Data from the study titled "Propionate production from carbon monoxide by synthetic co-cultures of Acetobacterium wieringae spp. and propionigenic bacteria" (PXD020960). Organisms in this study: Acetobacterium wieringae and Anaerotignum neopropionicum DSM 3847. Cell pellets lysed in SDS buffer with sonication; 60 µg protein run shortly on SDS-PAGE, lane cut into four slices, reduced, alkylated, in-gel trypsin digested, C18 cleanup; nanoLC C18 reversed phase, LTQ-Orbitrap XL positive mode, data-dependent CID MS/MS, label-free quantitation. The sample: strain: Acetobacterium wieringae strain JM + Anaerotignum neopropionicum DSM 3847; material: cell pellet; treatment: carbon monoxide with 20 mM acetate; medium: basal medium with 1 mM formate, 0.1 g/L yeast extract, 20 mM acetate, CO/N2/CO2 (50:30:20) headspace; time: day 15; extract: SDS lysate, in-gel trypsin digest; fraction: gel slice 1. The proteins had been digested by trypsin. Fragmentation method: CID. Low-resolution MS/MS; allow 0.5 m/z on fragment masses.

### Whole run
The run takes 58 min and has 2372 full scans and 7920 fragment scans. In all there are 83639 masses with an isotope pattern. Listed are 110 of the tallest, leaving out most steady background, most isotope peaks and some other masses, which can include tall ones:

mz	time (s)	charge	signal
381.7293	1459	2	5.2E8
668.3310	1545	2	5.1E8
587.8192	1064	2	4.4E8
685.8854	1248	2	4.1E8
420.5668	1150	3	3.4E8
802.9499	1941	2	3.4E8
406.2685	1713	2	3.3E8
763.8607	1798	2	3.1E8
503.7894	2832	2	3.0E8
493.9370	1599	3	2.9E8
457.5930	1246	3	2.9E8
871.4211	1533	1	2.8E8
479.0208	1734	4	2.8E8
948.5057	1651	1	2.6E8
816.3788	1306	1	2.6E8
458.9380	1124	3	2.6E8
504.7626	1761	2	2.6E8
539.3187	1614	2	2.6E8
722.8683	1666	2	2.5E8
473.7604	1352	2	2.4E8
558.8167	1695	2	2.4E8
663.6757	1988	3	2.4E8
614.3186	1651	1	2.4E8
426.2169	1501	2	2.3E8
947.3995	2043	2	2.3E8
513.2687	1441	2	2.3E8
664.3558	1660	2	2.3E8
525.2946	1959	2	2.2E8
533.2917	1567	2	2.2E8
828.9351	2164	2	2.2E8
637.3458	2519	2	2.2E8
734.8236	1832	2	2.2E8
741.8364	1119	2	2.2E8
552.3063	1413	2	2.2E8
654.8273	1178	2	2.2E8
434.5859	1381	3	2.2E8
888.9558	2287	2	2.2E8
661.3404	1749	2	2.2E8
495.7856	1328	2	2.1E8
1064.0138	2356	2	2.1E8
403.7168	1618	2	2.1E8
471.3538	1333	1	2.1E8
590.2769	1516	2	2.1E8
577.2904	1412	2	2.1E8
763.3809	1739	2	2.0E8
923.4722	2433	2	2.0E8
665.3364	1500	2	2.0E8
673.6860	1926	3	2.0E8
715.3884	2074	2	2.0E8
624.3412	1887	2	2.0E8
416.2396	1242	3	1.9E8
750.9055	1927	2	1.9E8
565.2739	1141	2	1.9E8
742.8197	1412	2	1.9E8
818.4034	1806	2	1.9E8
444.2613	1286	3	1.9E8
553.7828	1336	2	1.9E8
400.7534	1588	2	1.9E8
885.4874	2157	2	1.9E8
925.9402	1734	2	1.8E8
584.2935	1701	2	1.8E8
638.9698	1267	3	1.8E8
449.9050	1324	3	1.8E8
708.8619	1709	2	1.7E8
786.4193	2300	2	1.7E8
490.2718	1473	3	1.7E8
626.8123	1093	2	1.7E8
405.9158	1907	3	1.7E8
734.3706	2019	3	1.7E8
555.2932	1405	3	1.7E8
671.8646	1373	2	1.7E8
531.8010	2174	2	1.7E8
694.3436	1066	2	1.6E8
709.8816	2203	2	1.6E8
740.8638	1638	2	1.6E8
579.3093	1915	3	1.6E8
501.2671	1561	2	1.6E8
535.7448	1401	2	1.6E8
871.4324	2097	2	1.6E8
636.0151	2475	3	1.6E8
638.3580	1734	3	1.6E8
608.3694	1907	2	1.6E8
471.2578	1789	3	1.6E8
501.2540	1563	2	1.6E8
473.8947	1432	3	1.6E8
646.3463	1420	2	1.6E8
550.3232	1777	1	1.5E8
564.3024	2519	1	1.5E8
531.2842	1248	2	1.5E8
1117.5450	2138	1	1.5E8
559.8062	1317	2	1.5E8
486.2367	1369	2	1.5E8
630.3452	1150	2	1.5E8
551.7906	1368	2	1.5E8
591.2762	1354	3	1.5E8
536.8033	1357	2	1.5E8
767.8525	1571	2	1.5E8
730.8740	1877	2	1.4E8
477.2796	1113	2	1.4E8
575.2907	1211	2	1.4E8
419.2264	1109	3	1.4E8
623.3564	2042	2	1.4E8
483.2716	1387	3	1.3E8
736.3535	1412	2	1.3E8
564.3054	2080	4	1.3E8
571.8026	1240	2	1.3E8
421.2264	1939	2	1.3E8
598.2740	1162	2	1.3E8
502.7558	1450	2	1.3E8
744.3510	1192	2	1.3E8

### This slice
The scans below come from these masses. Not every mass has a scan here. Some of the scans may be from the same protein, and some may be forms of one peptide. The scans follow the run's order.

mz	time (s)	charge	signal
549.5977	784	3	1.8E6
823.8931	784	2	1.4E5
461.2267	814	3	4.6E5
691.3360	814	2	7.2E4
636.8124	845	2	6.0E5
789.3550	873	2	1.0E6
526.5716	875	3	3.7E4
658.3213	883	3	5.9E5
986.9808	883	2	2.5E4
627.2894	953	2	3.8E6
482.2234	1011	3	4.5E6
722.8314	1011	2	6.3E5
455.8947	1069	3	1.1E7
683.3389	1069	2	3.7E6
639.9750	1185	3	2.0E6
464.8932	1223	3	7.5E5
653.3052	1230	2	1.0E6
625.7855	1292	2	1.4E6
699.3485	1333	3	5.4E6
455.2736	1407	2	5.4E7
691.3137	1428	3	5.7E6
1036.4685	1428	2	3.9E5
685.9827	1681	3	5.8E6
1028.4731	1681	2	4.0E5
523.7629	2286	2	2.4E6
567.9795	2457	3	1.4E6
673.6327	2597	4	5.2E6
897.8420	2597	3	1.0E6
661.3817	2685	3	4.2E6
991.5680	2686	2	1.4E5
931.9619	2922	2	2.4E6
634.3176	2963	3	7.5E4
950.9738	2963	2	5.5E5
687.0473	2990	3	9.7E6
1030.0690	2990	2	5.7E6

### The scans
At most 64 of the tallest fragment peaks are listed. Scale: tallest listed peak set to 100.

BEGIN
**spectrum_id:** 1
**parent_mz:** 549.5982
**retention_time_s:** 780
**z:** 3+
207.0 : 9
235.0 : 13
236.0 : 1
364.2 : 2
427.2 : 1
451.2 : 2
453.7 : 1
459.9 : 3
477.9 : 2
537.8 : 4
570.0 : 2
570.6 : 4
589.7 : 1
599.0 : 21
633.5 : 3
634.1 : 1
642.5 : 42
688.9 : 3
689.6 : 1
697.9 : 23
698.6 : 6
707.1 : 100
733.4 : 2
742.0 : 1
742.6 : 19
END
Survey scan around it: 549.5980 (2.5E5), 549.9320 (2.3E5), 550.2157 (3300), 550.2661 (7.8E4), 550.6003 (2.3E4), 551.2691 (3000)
Rank 1: YAESGGQTGDHGVIQK
ID confidence: probable, 90%
Could also be: -
Peak labels: 707.1 is y14++; 642.5 is y13++; 697.9 is y14-H2O++; 599.0 is y12++; 742.6 is y15++; 235.0 is b2; 207.0 is a2; 570.6 is y11++; 633.5 is y13-H2O++; 733.4 is y15-H2O++; 451.2 is b4

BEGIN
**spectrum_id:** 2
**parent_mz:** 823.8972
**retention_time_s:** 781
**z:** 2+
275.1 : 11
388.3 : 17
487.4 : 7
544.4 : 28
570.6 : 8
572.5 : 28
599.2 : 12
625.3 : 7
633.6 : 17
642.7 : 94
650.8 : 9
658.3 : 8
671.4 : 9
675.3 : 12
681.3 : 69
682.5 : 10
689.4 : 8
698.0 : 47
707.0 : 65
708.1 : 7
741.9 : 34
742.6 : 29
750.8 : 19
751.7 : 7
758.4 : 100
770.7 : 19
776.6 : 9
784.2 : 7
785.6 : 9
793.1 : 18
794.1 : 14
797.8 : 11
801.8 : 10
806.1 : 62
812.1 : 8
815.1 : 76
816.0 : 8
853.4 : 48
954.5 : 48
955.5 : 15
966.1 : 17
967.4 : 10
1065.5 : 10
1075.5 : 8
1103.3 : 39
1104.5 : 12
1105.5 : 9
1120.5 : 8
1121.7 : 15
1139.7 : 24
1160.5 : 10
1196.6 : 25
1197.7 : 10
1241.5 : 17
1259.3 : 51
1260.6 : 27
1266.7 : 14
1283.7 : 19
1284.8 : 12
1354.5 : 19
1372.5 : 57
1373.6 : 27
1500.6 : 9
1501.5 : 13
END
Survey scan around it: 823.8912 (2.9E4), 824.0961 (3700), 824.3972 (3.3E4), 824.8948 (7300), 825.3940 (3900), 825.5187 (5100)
Same neutral mass as scan 1, at another charge and at about the same time. The peaks in common include that scan's y11++, y12++, y13++, y14++ and y15++.
Rank 1: YAESGGQTGDHGVIQK
ID confidence: confident, 99%
Could also be: -
Peak labels: 642.7 is y13++; 815.1 is parent-H2O++; 681.3 is y6; 707.0 is y14++; 1372.5 is b14; 1259.3 is b13; 853.4 is y8; 954.5 is y9; 698.0 is y14-H2O++; 1103.3 is b11; 742.6 is y15++; 544.4 is y5; 1373.6 is b14 isotope; 1196.6 is y12; 1139.7 is y11; 1283.7 is y13; 750.8 is b15++; 1354.5 is b14-H2O; 1241.5 is b13-H2O; 966.1 is b10; 388.3 is y3; 955.5 is y9 isotope; 599.2 is y12++; 1284.8 is y13 isotope; 675.3 is b7-H2O; 275.1 is y2; 1197.7 is y12 isotope; 1160.5 is b12; 1065.5 is y10-NH3; 1500.6 is b15; 570.6 is y11++; 1075.5 is a11; 487.4 is y4

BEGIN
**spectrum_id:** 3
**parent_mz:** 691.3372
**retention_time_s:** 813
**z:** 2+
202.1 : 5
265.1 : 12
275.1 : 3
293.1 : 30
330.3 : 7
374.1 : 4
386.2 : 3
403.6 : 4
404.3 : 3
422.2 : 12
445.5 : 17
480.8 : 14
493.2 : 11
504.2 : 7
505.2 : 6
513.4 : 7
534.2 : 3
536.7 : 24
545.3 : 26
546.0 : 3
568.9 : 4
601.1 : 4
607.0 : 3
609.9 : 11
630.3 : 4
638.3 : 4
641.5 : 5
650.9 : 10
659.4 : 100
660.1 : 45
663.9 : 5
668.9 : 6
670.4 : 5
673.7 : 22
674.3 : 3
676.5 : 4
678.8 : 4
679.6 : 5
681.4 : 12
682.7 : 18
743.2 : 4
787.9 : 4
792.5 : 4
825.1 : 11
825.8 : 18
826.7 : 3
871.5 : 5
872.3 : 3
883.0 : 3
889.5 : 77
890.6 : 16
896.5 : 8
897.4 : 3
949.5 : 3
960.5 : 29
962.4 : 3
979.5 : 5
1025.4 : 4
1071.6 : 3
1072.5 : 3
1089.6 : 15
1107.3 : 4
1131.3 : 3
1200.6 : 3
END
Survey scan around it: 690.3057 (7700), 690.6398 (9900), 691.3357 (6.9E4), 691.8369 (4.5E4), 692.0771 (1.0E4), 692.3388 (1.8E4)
Rank 1: YEEAPM(+15.99)EIQKK
ID confidence: confident, 99%
Could also be: -
Peak labels: 889.5 is y7; 293.1 is b2; 960.5 is y8; 545.3 is y9++; 445.5 is y7++; 890.6 is y7 isotope; 1089.6 is y9; 480.8 is y8++; 265.1 is a2; 422.2 is b3; 493.2 is b4; 609.9 is y10++; 871.5 is y7-H2O; 979.5 is b8; 792.5 is y6; 1071.6 is y9-H2O; 386.2 is y3-NH3; 1200.6 is y10-H2O

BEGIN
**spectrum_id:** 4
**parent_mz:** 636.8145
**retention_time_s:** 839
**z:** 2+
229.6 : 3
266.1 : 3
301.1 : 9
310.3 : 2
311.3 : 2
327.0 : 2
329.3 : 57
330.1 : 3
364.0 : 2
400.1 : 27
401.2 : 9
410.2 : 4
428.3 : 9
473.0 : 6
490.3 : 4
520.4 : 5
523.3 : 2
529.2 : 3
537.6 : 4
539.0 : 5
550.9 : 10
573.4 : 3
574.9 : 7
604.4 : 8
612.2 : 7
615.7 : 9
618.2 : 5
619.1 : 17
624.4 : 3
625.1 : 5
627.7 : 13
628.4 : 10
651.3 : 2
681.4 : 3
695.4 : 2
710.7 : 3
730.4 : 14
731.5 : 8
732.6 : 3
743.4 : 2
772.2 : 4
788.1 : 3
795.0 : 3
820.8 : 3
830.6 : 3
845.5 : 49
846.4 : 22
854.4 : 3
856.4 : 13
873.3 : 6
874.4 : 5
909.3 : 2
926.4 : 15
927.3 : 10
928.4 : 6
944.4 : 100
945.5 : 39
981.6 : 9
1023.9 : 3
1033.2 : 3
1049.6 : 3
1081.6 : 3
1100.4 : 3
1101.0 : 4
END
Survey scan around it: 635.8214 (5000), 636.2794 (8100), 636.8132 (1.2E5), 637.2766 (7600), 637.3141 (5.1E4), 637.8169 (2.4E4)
Rank 1: TAGVVDSNEAPGR
ID confidence: confident, 99%
Could also be: -
Peak labels: 944.4 is y9; 329.3 is y3 or b4; 845.5 is y8; 945.5 is y9 isotope; 400.1 is y4; 846.4 is y8 isotope; 926.4 is b10-H2O; 730.4 is y7; 856.4 is b9-NH3; 627.7 is parent-H2O++; 927.3 is b10-H2O isotope; 550.9 is y11++; 428.3 is b5; 401.2 is y4 isotope; 731.5 is y7 isotope; 410.2 is b5-H2O; 529.2 is y5

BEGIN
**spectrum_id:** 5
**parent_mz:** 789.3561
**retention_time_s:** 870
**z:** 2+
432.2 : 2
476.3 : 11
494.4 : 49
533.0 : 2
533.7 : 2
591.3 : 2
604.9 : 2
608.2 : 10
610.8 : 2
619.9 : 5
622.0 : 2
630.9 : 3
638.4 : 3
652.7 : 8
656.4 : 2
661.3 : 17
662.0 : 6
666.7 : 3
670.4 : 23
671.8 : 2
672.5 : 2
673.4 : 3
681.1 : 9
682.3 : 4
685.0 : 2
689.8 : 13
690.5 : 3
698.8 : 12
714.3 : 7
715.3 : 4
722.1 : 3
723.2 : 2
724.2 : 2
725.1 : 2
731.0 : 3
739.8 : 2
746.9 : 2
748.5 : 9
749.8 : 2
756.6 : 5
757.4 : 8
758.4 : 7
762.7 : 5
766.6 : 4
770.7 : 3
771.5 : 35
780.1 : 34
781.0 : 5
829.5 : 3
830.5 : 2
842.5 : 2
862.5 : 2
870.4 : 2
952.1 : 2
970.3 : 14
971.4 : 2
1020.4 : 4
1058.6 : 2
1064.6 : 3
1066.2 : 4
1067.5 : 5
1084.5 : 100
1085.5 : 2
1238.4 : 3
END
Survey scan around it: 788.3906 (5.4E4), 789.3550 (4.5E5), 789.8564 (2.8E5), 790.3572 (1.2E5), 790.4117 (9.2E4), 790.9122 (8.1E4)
Rank 1: ITGM(+15.99)TGHQQNPGTGY
ID confidence: confident, 99%
Could also be: -
Peak labels: 1084.5 is b10; 494.4 is y5; 780.1 is parent-H2O++; 670.4 is b13++; 661.3 is b13-H2O++; 970.3 is b9; 689.8 is b14-H2O++; 698.8 is b14++; 476.3 is y5-H2O; 608.2 is y6; 714.3 is b7; 1067.5 is b10-NH3; 1238.4 is b12; 842.5 is b8; 971.4 is b9 isotope; 1085.5 is b10 isotope

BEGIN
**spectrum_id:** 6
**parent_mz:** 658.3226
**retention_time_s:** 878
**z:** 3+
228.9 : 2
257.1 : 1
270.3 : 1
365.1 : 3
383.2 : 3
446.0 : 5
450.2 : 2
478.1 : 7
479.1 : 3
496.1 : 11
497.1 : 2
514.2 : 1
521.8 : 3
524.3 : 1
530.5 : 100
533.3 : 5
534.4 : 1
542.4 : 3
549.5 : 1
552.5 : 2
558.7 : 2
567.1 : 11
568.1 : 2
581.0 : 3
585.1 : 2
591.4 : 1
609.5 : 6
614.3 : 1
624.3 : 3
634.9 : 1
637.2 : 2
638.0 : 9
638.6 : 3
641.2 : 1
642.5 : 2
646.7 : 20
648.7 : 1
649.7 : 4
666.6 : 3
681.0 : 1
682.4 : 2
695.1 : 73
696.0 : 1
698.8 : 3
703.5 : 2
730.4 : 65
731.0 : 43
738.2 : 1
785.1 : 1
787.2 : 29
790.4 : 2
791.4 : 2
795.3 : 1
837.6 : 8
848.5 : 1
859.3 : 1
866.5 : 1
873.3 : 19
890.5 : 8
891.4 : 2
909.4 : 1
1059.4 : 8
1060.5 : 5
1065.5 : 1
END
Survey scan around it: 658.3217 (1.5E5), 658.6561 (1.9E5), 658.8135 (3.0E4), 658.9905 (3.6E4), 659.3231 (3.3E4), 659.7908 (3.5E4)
Rank 1: EVATIAGGGGGGRPDM(+15.99)AQAGGK
ID confidence: confident, 99%
Could also be: -
Peak labels: 695.1 is y16++; 730.4 is y17++; 787.2 is y18++; 873.3 is y20++ or y9-NH3; 638.0 is y14++; 890.5 is y9; 837.6 is y19++; 533.3 is b13-H2O++; 446.0 is y9++; 383.2 is b4-H2O; 581.0 is y12++; 666.6 is y15++; 542.4 is b13++; 624.3 is b7-H2O; 891.4 is y9 isotope; 552.5 is y11++

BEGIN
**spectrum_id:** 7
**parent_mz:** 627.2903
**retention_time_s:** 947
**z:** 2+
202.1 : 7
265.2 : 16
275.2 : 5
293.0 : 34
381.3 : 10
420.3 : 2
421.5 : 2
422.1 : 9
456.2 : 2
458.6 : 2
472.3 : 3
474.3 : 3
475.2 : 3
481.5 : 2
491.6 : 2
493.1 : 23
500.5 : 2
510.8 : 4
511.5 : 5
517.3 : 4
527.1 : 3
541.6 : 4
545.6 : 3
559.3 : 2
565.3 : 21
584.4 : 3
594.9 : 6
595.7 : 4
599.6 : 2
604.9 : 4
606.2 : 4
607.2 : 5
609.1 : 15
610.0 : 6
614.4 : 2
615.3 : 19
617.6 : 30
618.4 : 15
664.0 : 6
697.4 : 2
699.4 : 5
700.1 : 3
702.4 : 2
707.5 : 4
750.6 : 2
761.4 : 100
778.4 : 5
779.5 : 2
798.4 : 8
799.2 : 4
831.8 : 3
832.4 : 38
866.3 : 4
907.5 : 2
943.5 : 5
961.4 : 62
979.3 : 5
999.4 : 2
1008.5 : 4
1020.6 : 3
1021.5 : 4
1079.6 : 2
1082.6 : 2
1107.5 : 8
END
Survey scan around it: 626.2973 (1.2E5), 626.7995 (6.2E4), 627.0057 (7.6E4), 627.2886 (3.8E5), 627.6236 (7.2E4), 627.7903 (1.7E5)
Relative to scan 3, this peptide measures about 128.09 Da lighter. The peaks in common include that scan's b2, b3, b4 and b8. Shifted by that mass, divided by the ion's charge: that scan's y7 to 761.4 (y6 here), y7++ to 381.3 (y6++ here), y8 to 832.4 (y7 here), y9 to 961.4 (y8 here).
Rank 1: YEEAPM(+15.99)EIQK
ID confidence: confident, 99%
Could also be: -
Peak labels: 761.4 is y6; 961.4 is y8; 832.4 is y7; 293.0 is b2; 493.1 is b4; 265.2 is a2; 381.3 is y6++; 422.1 is b3; 1107.5 is b9; 979.3 is b8; 275.2 is y2; 517.3 is y4; 866.3 is b7; 475.2 is b4-H2O

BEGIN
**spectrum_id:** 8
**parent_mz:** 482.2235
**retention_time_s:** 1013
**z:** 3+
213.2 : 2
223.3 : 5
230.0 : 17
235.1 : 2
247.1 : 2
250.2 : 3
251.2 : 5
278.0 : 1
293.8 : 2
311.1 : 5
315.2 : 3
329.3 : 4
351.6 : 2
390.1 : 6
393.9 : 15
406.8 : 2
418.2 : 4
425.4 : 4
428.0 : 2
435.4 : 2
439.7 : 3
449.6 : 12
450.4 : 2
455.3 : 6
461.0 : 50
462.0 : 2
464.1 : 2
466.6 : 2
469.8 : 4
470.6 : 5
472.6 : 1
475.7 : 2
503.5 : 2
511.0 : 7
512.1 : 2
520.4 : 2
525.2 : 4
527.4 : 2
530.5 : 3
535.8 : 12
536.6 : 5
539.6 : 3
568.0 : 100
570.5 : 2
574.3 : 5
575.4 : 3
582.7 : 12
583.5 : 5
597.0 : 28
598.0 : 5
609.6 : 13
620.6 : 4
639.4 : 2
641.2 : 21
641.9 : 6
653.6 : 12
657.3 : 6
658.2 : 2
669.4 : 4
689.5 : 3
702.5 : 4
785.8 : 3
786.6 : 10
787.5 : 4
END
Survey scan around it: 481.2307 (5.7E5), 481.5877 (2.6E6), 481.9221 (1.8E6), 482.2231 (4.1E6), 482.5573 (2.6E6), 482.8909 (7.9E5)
Rank 1: YM(+15.99)GDIM(+15.99)GDINKR
ID confidence: probable, 95%
Could also be: -
Peak labels: 568.0 is y10++; 641.2 is y11++; 449.6 is b8-H2O++ or b8-NH3++; 311.1 is b2; 702.5 is y6; 425.4 is y7++

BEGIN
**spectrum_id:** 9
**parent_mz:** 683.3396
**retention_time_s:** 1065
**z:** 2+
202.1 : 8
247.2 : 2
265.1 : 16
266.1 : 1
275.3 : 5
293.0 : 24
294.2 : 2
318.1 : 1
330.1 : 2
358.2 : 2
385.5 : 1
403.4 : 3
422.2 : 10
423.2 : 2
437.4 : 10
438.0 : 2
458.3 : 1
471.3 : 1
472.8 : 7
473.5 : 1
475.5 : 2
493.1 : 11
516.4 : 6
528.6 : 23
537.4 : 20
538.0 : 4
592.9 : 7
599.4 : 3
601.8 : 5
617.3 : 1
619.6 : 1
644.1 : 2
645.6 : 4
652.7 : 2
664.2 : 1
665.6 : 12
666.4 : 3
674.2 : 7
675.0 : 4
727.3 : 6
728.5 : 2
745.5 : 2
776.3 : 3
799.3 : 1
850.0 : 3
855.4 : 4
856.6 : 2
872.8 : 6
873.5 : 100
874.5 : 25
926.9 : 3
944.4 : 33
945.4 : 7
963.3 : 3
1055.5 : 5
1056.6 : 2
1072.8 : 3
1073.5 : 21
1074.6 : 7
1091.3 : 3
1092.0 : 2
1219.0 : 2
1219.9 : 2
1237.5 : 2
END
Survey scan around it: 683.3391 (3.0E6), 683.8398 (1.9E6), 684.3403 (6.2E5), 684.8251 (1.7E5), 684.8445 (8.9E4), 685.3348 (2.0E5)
Relative to scan 3, the neutral mass is about 16.00 Da lighter. Shared peaks include that scan's b2, b3 and b4. Moved by the same mass, divided by the ion's charge: scan 3's b8 to 963.3, y6 to 776.3, y7 to 873.5, y7++ to 437.4, y8 to 944.4.
Rank 1: YEEAPMEIQKK
ID confidence: confident, 99%
Could also be: -
Peak labels: 873.5 is y7; 944.4 is y8; 874.5 is y7 isotope; 293.0 is b2; 528.6 is y9-H2O++; 1073.5 is y9; 537.4 is y9++; 265.1 is a2; 493.1 is b4; 422.2 is b3; 437.4 is y7++; 472.8 is y8++; 1074.6 is y9 isotope; 516.4 is y4; 1055.5 is y9-H2O; 275.3 is y2; 855.4 is y7-H2O; 645.6 is y5; 403.4 is y3; 963.3 is b8; 776.3 is y6; 1091.3 is b9; 1056.6 is y9-H2O isotope; 423.2 is b3 isotope

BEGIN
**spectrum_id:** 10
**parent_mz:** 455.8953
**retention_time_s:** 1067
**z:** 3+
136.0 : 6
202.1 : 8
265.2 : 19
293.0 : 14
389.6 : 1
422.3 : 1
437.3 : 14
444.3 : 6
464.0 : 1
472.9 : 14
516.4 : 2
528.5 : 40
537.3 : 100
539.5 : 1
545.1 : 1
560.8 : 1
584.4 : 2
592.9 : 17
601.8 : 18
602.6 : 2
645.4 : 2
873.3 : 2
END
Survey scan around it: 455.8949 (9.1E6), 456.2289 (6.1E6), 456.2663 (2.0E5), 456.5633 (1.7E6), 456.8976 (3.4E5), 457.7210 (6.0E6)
The same neutral mass as scan 9, in a different charge state and at about the same time. The peaks in common include scan 9's b2, y5, y7++, y8++ and y9++.
Rank 1: YEEAPMEIQKK
ID confidence: confident, 99%
Could also be: -
Peak labels: 537.3 is y9++; 528.5 is y9-H2O++; 265.2 is a2; 592.9 is y10-H2O++; 437.3 is y7++; 472.9 is y8++; 293.0 is b2; 202.1 is y3++; 645.4 is y5

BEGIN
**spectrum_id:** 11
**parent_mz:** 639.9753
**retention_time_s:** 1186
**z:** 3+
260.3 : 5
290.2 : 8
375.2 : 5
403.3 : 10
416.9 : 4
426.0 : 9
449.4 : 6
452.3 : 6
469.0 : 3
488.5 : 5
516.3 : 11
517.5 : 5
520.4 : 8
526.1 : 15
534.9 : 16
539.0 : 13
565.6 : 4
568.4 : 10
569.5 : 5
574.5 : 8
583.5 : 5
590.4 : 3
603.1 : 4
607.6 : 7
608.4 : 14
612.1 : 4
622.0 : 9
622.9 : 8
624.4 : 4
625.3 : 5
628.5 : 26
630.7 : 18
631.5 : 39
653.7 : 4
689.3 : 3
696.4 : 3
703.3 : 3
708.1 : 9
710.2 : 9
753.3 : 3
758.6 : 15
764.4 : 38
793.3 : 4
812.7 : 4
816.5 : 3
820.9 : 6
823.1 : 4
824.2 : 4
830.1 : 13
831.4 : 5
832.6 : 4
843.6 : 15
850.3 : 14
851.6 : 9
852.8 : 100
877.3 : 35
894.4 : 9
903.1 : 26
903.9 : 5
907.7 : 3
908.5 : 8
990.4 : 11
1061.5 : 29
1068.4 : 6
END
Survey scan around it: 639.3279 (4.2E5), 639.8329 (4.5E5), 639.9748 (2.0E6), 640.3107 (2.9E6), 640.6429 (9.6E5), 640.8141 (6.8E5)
Rank 1: ITGMTGHQQNPGTGYDLK
ID confidence: confident, 99%
Could also be: -
Peak labels: 852.8 is y16++; 877.3 is b17-H2O++; 903.1 is y17++; 534.9 is b10++; 843.6 is y16-H2O++; 758.6 is y14++; 850.3 is y8; 830.1 is b16++; 403.3 is b4; 426.0 is y8++; 708.1 is y13++; 574.5 is b11-H2O++; 1068.4 is b10; 260.3 is y2; 583.5 is b11++; 375.2 is y3; 612.1 is b12++; 696.4 is y6; 753.3 is y7

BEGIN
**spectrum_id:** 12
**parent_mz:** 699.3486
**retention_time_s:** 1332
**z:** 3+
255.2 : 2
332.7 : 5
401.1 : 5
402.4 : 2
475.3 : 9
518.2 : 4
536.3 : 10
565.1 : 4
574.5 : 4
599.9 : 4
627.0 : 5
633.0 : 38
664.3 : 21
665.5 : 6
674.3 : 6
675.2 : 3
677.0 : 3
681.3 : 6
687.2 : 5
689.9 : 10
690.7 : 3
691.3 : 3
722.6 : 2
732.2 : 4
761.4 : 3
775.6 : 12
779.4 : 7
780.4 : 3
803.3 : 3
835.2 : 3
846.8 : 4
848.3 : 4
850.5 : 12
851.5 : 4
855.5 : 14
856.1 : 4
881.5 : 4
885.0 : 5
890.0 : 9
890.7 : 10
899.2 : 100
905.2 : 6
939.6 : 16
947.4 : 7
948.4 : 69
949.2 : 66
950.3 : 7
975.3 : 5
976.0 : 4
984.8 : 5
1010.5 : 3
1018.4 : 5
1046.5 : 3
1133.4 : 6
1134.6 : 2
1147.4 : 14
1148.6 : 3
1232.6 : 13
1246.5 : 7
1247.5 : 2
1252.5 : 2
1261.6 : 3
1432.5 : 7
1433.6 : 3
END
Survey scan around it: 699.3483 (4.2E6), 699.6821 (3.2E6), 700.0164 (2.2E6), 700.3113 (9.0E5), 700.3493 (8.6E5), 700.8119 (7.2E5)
Rank 1: SIVSC(+57.02)SDRLEVADKPYEK
ID confidence: confident, 99%
Could also be: -
Peak labels: 899.2 is y15++; 948.4 is y16++; 633.0 is y16+++; 664.3 is y5; 939.6 is y16-H2O++; 1147.4 is b10; 855.5 is y14++; 775.6 is y13++; 850.5 is y7; 536.3 is y4; 890.0 is y15-H2O++; 475.3 is y8++; 779.4 is y6; 1432.5 is b13; 1246.5 is b11; 665.5 is y5 isotope; 674.3 is y11++; 905.2 is b8; 332.7 is y5++; 1018.4 is b9; 975.3 is b17++; 518.2 is y4-H2O; 851.5 is y7 isotope; 761.4 is y6-H2O; 1148.6 is b10 isotope; 1433.6 is b13 isotope; 780.4 is y6 isotope; 1247.5 is b11 isotope

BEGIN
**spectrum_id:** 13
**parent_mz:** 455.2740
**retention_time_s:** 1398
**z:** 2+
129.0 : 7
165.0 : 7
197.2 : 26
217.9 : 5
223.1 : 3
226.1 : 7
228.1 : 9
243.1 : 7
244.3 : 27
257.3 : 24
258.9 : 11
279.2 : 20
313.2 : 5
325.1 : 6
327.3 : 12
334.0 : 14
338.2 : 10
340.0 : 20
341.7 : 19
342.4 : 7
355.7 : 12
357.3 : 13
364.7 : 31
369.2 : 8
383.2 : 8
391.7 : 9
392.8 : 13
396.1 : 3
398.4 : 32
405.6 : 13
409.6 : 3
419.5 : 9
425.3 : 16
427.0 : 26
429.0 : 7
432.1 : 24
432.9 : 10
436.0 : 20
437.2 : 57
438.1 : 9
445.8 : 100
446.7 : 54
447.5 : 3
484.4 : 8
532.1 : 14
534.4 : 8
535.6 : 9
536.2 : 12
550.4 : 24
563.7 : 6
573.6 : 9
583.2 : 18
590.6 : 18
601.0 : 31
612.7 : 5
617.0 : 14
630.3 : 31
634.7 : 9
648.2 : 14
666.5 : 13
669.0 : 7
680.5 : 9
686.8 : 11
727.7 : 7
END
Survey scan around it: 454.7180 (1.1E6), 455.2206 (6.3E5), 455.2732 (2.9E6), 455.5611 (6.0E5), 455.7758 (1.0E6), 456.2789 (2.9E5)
Rank 1: ENPIVIPK
ID confidence: likely, 80%
Could also be: -
Peak labels: 445.8 is parent-H2O++; 437.2 is b4-NH3; 244.3 is y2 or b2; 334.0 is y6++; 357.3 is y3; 666.5 is y6 or b6; 438.1 is b4-NH3 isotope; 313.2 is a3

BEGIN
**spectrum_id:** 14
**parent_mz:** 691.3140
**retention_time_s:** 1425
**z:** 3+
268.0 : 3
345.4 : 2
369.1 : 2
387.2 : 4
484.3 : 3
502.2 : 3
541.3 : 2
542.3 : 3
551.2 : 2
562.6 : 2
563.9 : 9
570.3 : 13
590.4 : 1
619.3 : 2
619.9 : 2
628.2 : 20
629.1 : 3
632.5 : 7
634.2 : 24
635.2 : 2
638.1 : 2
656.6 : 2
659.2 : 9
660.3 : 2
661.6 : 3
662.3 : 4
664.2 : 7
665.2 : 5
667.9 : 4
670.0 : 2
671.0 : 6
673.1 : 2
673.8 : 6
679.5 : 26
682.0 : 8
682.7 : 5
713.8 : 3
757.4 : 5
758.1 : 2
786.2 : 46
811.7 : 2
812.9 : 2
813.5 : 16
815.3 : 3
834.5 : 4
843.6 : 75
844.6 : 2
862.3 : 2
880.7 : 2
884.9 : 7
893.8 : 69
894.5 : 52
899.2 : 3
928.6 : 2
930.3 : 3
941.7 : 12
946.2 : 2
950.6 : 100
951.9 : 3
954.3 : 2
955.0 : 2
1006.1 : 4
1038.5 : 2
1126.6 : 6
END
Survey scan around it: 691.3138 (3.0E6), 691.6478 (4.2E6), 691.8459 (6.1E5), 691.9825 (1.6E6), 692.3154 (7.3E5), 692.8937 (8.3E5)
Rank 1: ATLTDGSYHPVDSSEM(+15.99)AFK
ID confidence: confident, 99%
Could also be: -
Peak labels: 950.6 is y17++; 843.6 is y15++; 893.8 is y16++; 786.2 is y14++; 634.2 is y17+++; 628.2 is b7-H2O or y17-H2O+++; 941.7 is y17-H2O++; 563.9 is y10++; 632.5 is y11++; 1126.6 is y10; 757.4 is y13++; 387.2 is b4; 484.3 is b5-H2O; 713.8 is y12++; 930.3 is y8; 815.3 is y7; 502.2 is b5

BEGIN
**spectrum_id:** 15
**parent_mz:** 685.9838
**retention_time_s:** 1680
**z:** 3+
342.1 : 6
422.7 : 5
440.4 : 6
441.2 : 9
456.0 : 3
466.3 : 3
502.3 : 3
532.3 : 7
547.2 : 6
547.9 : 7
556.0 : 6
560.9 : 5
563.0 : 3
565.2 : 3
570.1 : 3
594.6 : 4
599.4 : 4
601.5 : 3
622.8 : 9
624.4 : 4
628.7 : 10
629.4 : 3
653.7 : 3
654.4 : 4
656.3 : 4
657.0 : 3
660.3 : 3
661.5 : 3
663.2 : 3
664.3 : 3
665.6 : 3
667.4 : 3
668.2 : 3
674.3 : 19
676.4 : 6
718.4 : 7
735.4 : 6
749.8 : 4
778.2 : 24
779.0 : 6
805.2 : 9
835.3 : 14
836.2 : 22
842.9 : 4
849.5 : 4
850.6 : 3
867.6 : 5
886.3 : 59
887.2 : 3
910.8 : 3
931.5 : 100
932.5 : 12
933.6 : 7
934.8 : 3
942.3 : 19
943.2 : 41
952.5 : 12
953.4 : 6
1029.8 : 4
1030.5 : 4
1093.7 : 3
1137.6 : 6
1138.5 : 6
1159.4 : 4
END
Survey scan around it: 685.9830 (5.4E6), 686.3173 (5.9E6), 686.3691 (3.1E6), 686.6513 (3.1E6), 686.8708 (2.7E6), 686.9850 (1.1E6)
Against scan 14, the neutral mass is about 15.99 Da lighter. Shared peaks include scan 14's b5. Shifted by that mass, divided by the ion's charge: that scan's y10++ to 556.0, y11++ to 624.4, y14++ to 778.2, y15++ to 835.3, y16++ to 886.3.
Rank 1: ATLTDGSYHPVDSSEMAFK
ID confidence: probable, 90%
Could also be: -
Peak labels: 886.3 is y16++; 778.2 is y14++; 942.3 is y17++; 835.3 is y15++; 628.7 is y17+++; 622.8 is y17-H2O+++; 556.0 is y10++; 624.4 is y11++; 502.3 is b5

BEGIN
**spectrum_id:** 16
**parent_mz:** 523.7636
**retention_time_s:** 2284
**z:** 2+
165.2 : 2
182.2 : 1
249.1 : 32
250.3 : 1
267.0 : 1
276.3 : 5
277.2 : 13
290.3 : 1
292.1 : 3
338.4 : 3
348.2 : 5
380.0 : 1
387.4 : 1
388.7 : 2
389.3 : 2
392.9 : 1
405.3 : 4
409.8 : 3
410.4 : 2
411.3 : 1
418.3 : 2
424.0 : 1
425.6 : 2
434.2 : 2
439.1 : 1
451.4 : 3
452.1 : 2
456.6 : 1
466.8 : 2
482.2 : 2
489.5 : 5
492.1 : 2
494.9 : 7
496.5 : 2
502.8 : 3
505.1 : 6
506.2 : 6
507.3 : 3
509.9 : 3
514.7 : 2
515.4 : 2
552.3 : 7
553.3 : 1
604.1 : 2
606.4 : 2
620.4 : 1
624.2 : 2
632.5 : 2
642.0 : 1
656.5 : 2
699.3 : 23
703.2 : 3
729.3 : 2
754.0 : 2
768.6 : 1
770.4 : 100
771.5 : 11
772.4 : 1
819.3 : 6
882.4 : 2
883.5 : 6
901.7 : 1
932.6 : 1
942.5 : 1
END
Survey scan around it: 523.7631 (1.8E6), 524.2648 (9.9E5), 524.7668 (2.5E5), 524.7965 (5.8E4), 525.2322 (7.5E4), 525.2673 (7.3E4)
Rank 1: YLAFFEEK
ID confidence: confident, 99%
Could also be: -
Peak labels: 770.4 is y6; 249.1 is a2; 699.3 is y5; 277.2 is b2; 552.3 is y4; 883.5 is y7; 348.2 is b3; 276.3 is y2; 405.3 is y3; 553.3 is y4 isotope

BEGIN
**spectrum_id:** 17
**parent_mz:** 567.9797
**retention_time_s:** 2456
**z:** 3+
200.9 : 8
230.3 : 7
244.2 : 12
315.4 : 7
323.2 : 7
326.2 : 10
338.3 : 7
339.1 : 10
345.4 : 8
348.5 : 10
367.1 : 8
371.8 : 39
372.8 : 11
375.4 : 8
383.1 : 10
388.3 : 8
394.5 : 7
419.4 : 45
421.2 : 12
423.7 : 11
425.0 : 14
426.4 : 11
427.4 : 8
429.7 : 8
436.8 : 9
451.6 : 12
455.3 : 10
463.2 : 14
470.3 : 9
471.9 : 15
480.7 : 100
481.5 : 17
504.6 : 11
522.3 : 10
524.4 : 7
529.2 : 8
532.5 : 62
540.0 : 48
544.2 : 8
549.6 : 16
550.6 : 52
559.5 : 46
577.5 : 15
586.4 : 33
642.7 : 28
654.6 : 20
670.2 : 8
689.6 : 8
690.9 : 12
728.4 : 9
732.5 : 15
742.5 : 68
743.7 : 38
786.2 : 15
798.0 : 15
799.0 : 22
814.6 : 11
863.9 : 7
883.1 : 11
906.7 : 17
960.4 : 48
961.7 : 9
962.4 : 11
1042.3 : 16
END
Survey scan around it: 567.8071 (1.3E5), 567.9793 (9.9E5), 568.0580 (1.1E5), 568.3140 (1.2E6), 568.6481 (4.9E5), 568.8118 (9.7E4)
Rank 1: KIEVDM(+15.99)IDPIIPFR
ID confidence: confident, 99%
Could also be: -
Peak labels: 480.7 is b8++; 742.5 is y6; 532.5 is y4; 550.6 is y9-H2O++; 960.4 is b8; 559.5 is y9++; 419.4 is y3; 371.8 is y6++; 743.7 is y6 isotope; 642.7 is b11++; 732.5 is b6; 471.9 is b8-H2O++; 690.9 is b12++; 423.7 is b7++; 470.3 is b4; 429.7 is y7++; 367.1 is b6++; 323.2 is y5++

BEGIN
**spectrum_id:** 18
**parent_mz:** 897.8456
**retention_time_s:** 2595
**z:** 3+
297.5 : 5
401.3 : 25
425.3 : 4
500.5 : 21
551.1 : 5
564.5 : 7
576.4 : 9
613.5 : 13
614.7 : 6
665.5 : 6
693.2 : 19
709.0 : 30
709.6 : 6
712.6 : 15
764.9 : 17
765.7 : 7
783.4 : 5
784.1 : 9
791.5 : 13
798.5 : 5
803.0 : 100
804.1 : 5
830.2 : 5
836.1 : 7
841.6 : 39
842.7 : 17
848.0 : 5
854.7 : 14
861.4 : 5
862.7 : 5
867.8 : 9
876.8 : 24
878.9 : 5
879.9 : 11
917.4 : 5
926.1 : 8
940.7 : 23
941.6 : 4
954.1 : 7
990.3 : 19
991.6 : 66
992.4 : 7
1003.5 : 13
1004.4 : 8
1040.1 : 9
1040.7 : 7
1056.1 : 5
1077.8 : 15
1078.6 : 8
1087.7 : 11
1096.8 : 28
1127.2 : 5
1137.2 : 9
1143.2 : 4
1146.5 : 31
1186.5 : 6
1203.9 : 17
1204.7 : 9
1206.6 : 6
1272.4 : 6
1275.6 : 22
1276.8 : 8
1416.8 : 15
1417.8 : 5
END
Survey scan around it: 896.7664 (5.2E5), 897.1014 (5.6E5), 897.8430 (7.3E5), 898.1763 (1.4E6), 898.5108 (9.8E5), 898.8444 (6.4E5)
Rank 1: EGVPQAKPILLEPIEHVEVLVPER
ID confidence: confident, 99%
Could also be: -
Peak labels: 803.0 is y21+++; 991.6 is y17++; 841.6 is y7; 1146.5 is b21++; 709.0 is y12++; 1096.8 is b20++; 401.3 is y3; 876.8 is b16++; 940.7 is y8; 1275.6 is b12; 500.5 is y4; 842.7 is y7 isotope; 1203.9 is y21++; 712.6 is y6; 1416.8 is y12; 1077.8 is y9; 613.5 is y5; 1087.7 is b20-H2O++; 1040.1 is b19++; 1137.2 is b21-H2O++; 867.8 is b16-H2O++; 926.1 is b17++; 1276.8 is b12 isotope; 836.1 is y22+++; 564.5 is b6-H2O; 1206.6 is y10; 1056.1 is y18++; 1417.8 is y12 isotope; 941.6 is y8 isotope

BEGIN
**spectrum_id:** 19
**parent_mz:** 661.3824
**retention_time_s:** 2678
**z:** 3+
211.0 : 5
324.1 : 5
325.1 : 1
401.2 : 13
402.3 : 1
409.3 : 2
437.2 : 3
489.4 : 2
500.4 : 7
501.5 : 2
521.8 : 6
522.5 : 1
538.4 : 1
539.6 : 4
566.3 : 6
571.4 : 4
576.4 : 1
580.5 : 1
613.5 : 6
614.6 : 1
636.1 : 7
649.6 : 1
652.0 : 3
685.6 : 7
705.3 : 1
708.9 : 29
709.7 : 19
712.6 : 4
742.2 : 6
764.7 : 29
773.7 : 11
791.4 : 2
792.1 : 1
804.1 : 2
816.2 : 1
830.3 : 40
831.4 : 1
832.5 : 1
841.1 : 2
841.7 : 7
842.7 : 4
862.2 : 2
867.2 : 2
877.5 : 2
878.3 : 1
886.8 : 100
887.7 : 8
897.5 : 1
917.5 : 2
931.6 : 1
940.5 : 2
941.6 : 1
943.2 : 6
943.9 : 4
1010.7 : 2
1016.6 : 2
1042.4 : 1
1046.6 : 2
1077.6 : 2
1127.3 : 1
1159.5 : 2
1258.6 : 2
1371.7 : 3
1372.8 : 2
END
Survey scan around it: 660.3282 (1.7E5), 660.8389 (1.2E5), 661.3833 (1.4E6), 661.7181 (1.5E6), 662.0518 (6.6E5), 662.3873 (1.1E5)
Against scan 18, this peptide measures about 709.39 Da lighter. Shared peaks include scan 18's y3, y4, y5, y6, y8 and y12++. Shifted by that mass, divided by the ion's charge: scan 18's b12 to 566.3 (b5 here), b16++ to 521.8 (b9++ here), b17++ to 571.4 (b10++ here), b19++ to 685.6 (b12++ here), b20++ to 742.2 (b13++ here).
Rank 1: PILLEPIEHVEVLVPER
ID confidence: confident, 99%
Could also be: -
Peak labels: 886.8 is y15++; 830.3 is y14++; 764.7 is y13-H2O++ or y13-NH3++; 708.9 is y12++; 401.2 is y3; 773.7 is y13++; 685.6 is b12++; 500.4 is y4; 636.1 is b11++; 613.5 is y5; 742.2 is b13++; 943.2 is y16++; 521.8 is b9++; 566.3 is b5; 324.1 is b3; 211.0 is b2; 712.6 is y6; 571.4 is b10++; 539.6 is y9++; 437.2 is b4; 940.5 is y8; 409.3 is a4; 501.5 is y4 isotope; 402.3 is y3 isotope; 614.6 is y5 isotope; 941.6 is y8 isotope

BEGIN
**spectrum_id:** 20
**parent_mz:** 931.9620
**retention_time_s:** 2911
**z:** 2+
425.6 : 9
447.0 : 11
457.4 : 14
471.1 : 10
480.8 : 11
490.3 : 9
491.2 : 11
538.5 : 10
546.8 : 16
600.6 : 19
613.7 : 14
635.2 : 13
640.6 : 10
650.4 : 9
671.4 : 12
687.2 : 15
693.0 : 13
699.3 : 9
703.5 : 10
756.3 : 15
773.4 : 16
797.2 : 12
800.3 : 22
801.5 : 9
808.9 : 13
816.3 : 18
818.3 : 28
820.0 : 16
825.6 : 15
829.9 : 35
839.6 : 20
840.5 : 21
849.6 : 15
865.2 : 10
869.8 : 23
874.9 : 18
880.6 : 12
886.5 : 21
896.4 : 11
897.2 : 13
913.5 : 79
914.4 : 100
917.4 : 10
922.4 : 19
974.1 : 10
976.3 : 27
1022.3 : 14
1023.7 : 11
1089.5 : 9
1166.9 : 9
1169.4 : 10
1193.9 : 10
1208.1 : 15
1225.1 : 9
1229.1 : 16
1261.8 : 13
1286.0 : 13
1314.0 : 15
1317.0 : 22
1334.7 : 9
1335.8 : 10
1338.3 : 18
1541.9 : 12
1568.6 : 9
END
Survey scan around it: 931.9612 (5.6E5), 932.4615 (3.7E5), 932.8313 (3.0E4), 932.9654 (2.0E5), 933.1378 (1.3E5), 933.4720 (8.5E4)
Rank 1: unidentified

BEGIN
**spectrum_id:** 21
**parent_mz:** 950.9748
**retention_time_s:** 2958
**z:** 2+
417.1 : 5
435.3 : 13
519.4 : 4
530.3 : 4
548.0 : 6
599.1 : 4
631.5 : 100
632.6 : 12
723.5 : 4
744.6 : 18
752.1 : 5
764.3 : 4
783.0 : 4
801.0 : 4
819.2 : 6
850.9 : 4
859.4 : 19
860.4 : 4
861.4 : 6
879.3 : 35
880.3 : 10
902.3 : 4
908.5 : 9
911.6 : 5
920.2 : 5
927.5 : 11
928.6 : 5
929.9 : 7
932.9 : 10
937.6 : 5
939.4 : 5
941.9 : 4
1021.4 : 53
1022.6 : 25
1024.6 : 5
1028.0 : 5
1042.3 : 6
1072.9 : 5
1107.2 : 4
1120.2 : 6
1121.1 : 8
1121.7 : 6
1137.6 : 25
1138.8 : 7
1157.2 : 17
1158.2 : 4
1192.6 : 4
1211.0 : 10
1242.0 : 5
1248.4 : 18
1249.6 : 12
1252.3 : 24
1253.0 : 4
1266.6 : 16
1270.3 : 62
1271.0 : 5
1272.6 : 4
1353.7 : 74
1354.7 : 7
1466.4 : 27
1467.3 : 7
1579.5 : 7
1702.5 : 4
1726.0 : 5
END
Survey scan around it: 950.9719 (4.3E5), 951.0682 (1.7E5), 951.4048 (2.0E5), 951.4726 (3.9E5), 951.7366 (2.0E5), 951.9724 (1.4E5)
Rank 1: EAYAISEDYDLPVLFR
ID confidence: confident, 99%
Could also be: -
Peak labels: 631.5 is y5; 1353.7 is y11; 1270.3 is b11; 879.3 is b8; 1466.4 is b13 or y12; 1137.6 is y9; 1252.3 is b11-H2O; 859.4 is y7; 744.6 is y6; 1157.2 is b10; 1266.6 is y10; 435.3 is y3 or b4; 632.6 is y5 isotope; 880.3 is b8 isotope; 1138.8 is y9 isotope; 1354.7 is y11 isotope; 1042.3 is b9; 861.4 is b8-H2O; 1024.6 is b9-H2O; 417.1 is b4-H2O; 850.9 is y14++; 1158.2 is b10 isotope; 530.3 is b5-H2O; 860.4 is y7 isotope; 764.3 is b7

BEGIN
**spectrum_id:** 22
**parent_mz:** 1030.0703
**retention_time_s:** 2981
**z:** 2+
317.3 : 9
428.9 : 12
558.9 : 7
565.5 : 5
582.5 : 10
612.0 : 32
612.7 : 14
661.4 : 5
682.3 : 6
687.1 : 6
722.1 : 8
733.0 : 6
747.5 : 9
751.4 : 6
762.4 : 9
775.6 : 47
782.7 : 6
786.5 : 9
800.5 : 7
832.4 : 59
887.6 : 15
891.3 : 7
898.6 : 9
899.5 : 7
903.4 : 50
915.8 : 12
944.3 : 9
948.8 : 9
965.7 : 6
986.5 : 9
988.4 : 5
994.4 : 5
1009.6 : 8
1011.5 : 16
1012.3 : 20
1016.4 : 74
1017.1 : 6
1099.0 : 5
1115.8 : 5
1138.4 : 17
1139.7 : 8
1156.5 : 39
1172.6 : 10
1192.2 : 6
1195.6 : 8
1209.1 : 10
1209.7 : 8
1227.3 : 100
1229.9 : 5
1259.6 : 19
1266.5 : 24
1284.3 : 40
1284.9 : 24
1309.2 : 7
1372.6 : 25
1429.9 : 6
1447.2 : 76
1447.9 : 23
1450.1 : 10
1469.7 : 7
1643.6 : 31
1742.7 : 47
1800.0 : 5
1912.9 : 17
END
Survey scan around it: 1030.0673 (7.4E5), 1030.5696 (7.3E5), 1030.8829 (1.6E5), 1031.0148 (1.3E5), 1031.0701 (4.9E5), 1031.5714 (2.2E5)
Rank 1: GLQEC(+57.02)VLSGVLAGYPVVGLK
ID confidence: confident, 99%
Could also be: -
Peak labels: 1227.3 is b12; 1016.4 is y10; 832.4 is y8; 903.4 is y9; 1742.7 is b17; 775.6 is y7; 1284.3 is b13; 1156.5 is b11; 612.0 is y6; 1643.6 is b16; 1372.6 is y14; 1266.5 is b13-H2O; 1259.6 is y13; 1138.4 is b11-H2O; 1912.9 is b19; 887.6 is b8; 1172.6 is y12; 317.3 is y3; 944.3 is b9; 800.5 is b7; 687.1 is b6; 1115.8 is y11; 1800.0 is b18

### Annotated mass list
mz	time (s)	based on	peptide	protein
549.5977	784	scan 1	YAESGGQTGDHGVIQK	alaS
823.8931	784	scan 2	YAESGGQTGDHGVIQK	alaS
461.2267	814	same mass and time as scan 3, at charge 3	YEEAPM(+15.99)EIQKK	Elongation factor G (A0A136WF04)
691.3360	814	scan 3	YEEAPM(+15.99)EIQKK	Elongation factor G (A0A136WF04)
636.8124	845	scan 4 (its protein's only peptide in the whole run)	TAGVVDSNEAPGR	ABC transporter substrate binding protein (A0A136WIT1) (rests on one peptide)
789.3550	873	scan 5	ITGM(+15.99)TGHQQNPGTGY	Indolepyruvate oxidoreductase subunit IorA (A0A1F2PG11)
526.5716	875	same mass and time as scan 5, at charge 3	ITGM(+15.99)TGHQQNPGTGY	Indolepyruvate oxidoreductase subunit IorA (A0A1F2PG11)
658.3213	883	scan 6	EVATIAGGGGGGRPDM(+15.99)AQAGGK	alaS
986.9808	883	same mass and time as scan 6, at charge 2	EVATIAGGGGGGRPDM(+15.99)AQAGGK	alaS
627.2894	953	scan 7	YEEAPM(+15.99)EIQK	Elongation factor G (A0A136WF04)
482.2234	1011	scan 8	YM(+15.99)GDIM(+15.99)GDINKR	Elongation factor G (A0A136WF04)
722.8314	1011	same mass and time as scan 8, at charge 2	YM(+15.99)GDIM(+15.99)GDINKR	Elongation factor G (A0A136WF04)
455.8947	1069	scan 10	YEEAPMEIQKK	Elongation factor G (A0A136WF04)
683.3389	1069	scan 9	YEEAPMEIQKK	Elongation factor G (A0A136WF04)
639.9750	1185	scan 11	ITGMTGHQQNPGTGYDLK	Indolepyruvate oxidoreductase subunit IorA (A0A1F2PG11)
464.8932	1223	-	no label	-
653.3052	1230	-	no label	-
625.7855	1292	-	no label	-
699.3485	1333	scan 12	SIVSC(+57.02)SDRLEVADKPYEK	Indolepyruvate oxidoreductase subunit IorA (A0A1F2PG11)
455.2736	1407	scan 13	ENPIVIPK (uncertain)	Elongation factor G (A0A136WF04), if the peptide is right
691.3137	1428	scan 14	ATLTDGSYHPVDSSEM(+15.99)AFK	Elongation factor G (A0A136WF04)
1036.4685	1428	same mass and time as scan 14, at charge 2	ATLTDGSYHPVDSSEM(+15.99)AFK	Elongation factor G (A0A136WF04)
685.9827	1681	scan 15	ATLTDGSYHPVDSSEMAFK	Elongation factor G (A0A136WF04)
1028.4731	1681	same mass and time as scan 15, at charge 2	ATLTDGSYHPVDSSEMAFK	Elongation factor G (A0A136WF04)
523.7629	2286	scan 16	YLAFFEEK	alaS
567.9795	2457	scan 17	KIEVDM(+15.99)IDPIIPFR	Elongation factor G (A0A136WF04)
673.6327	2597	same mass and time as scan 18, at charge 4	EGVPQAKPILLEPIEHVEVLVPER	Elongation factor G (A0A136WF04)
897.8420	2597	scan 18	EGVPQAKPILLEPIEHVEVLVPER	Elongation factor G (A0A136WF04)
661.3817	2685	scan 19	PILLEPIEHVEVLVPER	Elongation factor G (A0A136WF04)
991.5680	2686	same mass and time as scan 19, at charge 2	PILLEPIEHVEVLVPER	Elongation factor G (A0A136WF04)
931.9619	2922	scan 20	no label	-
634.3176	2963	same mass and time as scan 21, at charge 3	EAYAISEDYDLPVLFR	Indolepyruvate oxidoreductase subunit IorA (A0A1F2PG11)
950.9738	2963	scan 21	EAYAISEDYDLPVLFR	Indolepyruvate oxidoreductase subunit IorA (A0A1F2PG11)
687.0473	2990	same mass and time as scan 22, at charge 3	GLQEC(+57.02)VLSGVLAGYPVVGLK	Elongation factor G (A0A136WF04)
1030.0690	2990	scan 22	GLQEC(+57.02)VLSGVLAGYPVVGLK	Elongation factor G (A0A136WF04)

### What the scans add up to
- Scans 1, 2, 6 and 16: 3 peptides of Alanine--tRNA ligase (alaS, A0A5D0WUJ6, Acetobacterium wieringae). These scans cover residues 13-20, 500-515 and 837-858 of its 879 residues.
- Scans 3, 7, 8, 9, 10, 14, 15, 17, 18, 19 and 22: 8 peptides of Elongation factor G (fusA_1, A0A136WF04, Anaerotignum neopropionicum). These scans cover residues 465-478, 540-578, 587-622 and 671-681 of its 692 residues. Scan 13 may belong here too.
- Scans 5, 11, 12 and 21: 4 peptides of Indolepyruvate oxidoreductase subunit IorA (rsxB_3, A0A1F2PG11, Acetobacterium wieringae). These scans cover residues 142-157, 167-184 and 444-461 of its 593 residues.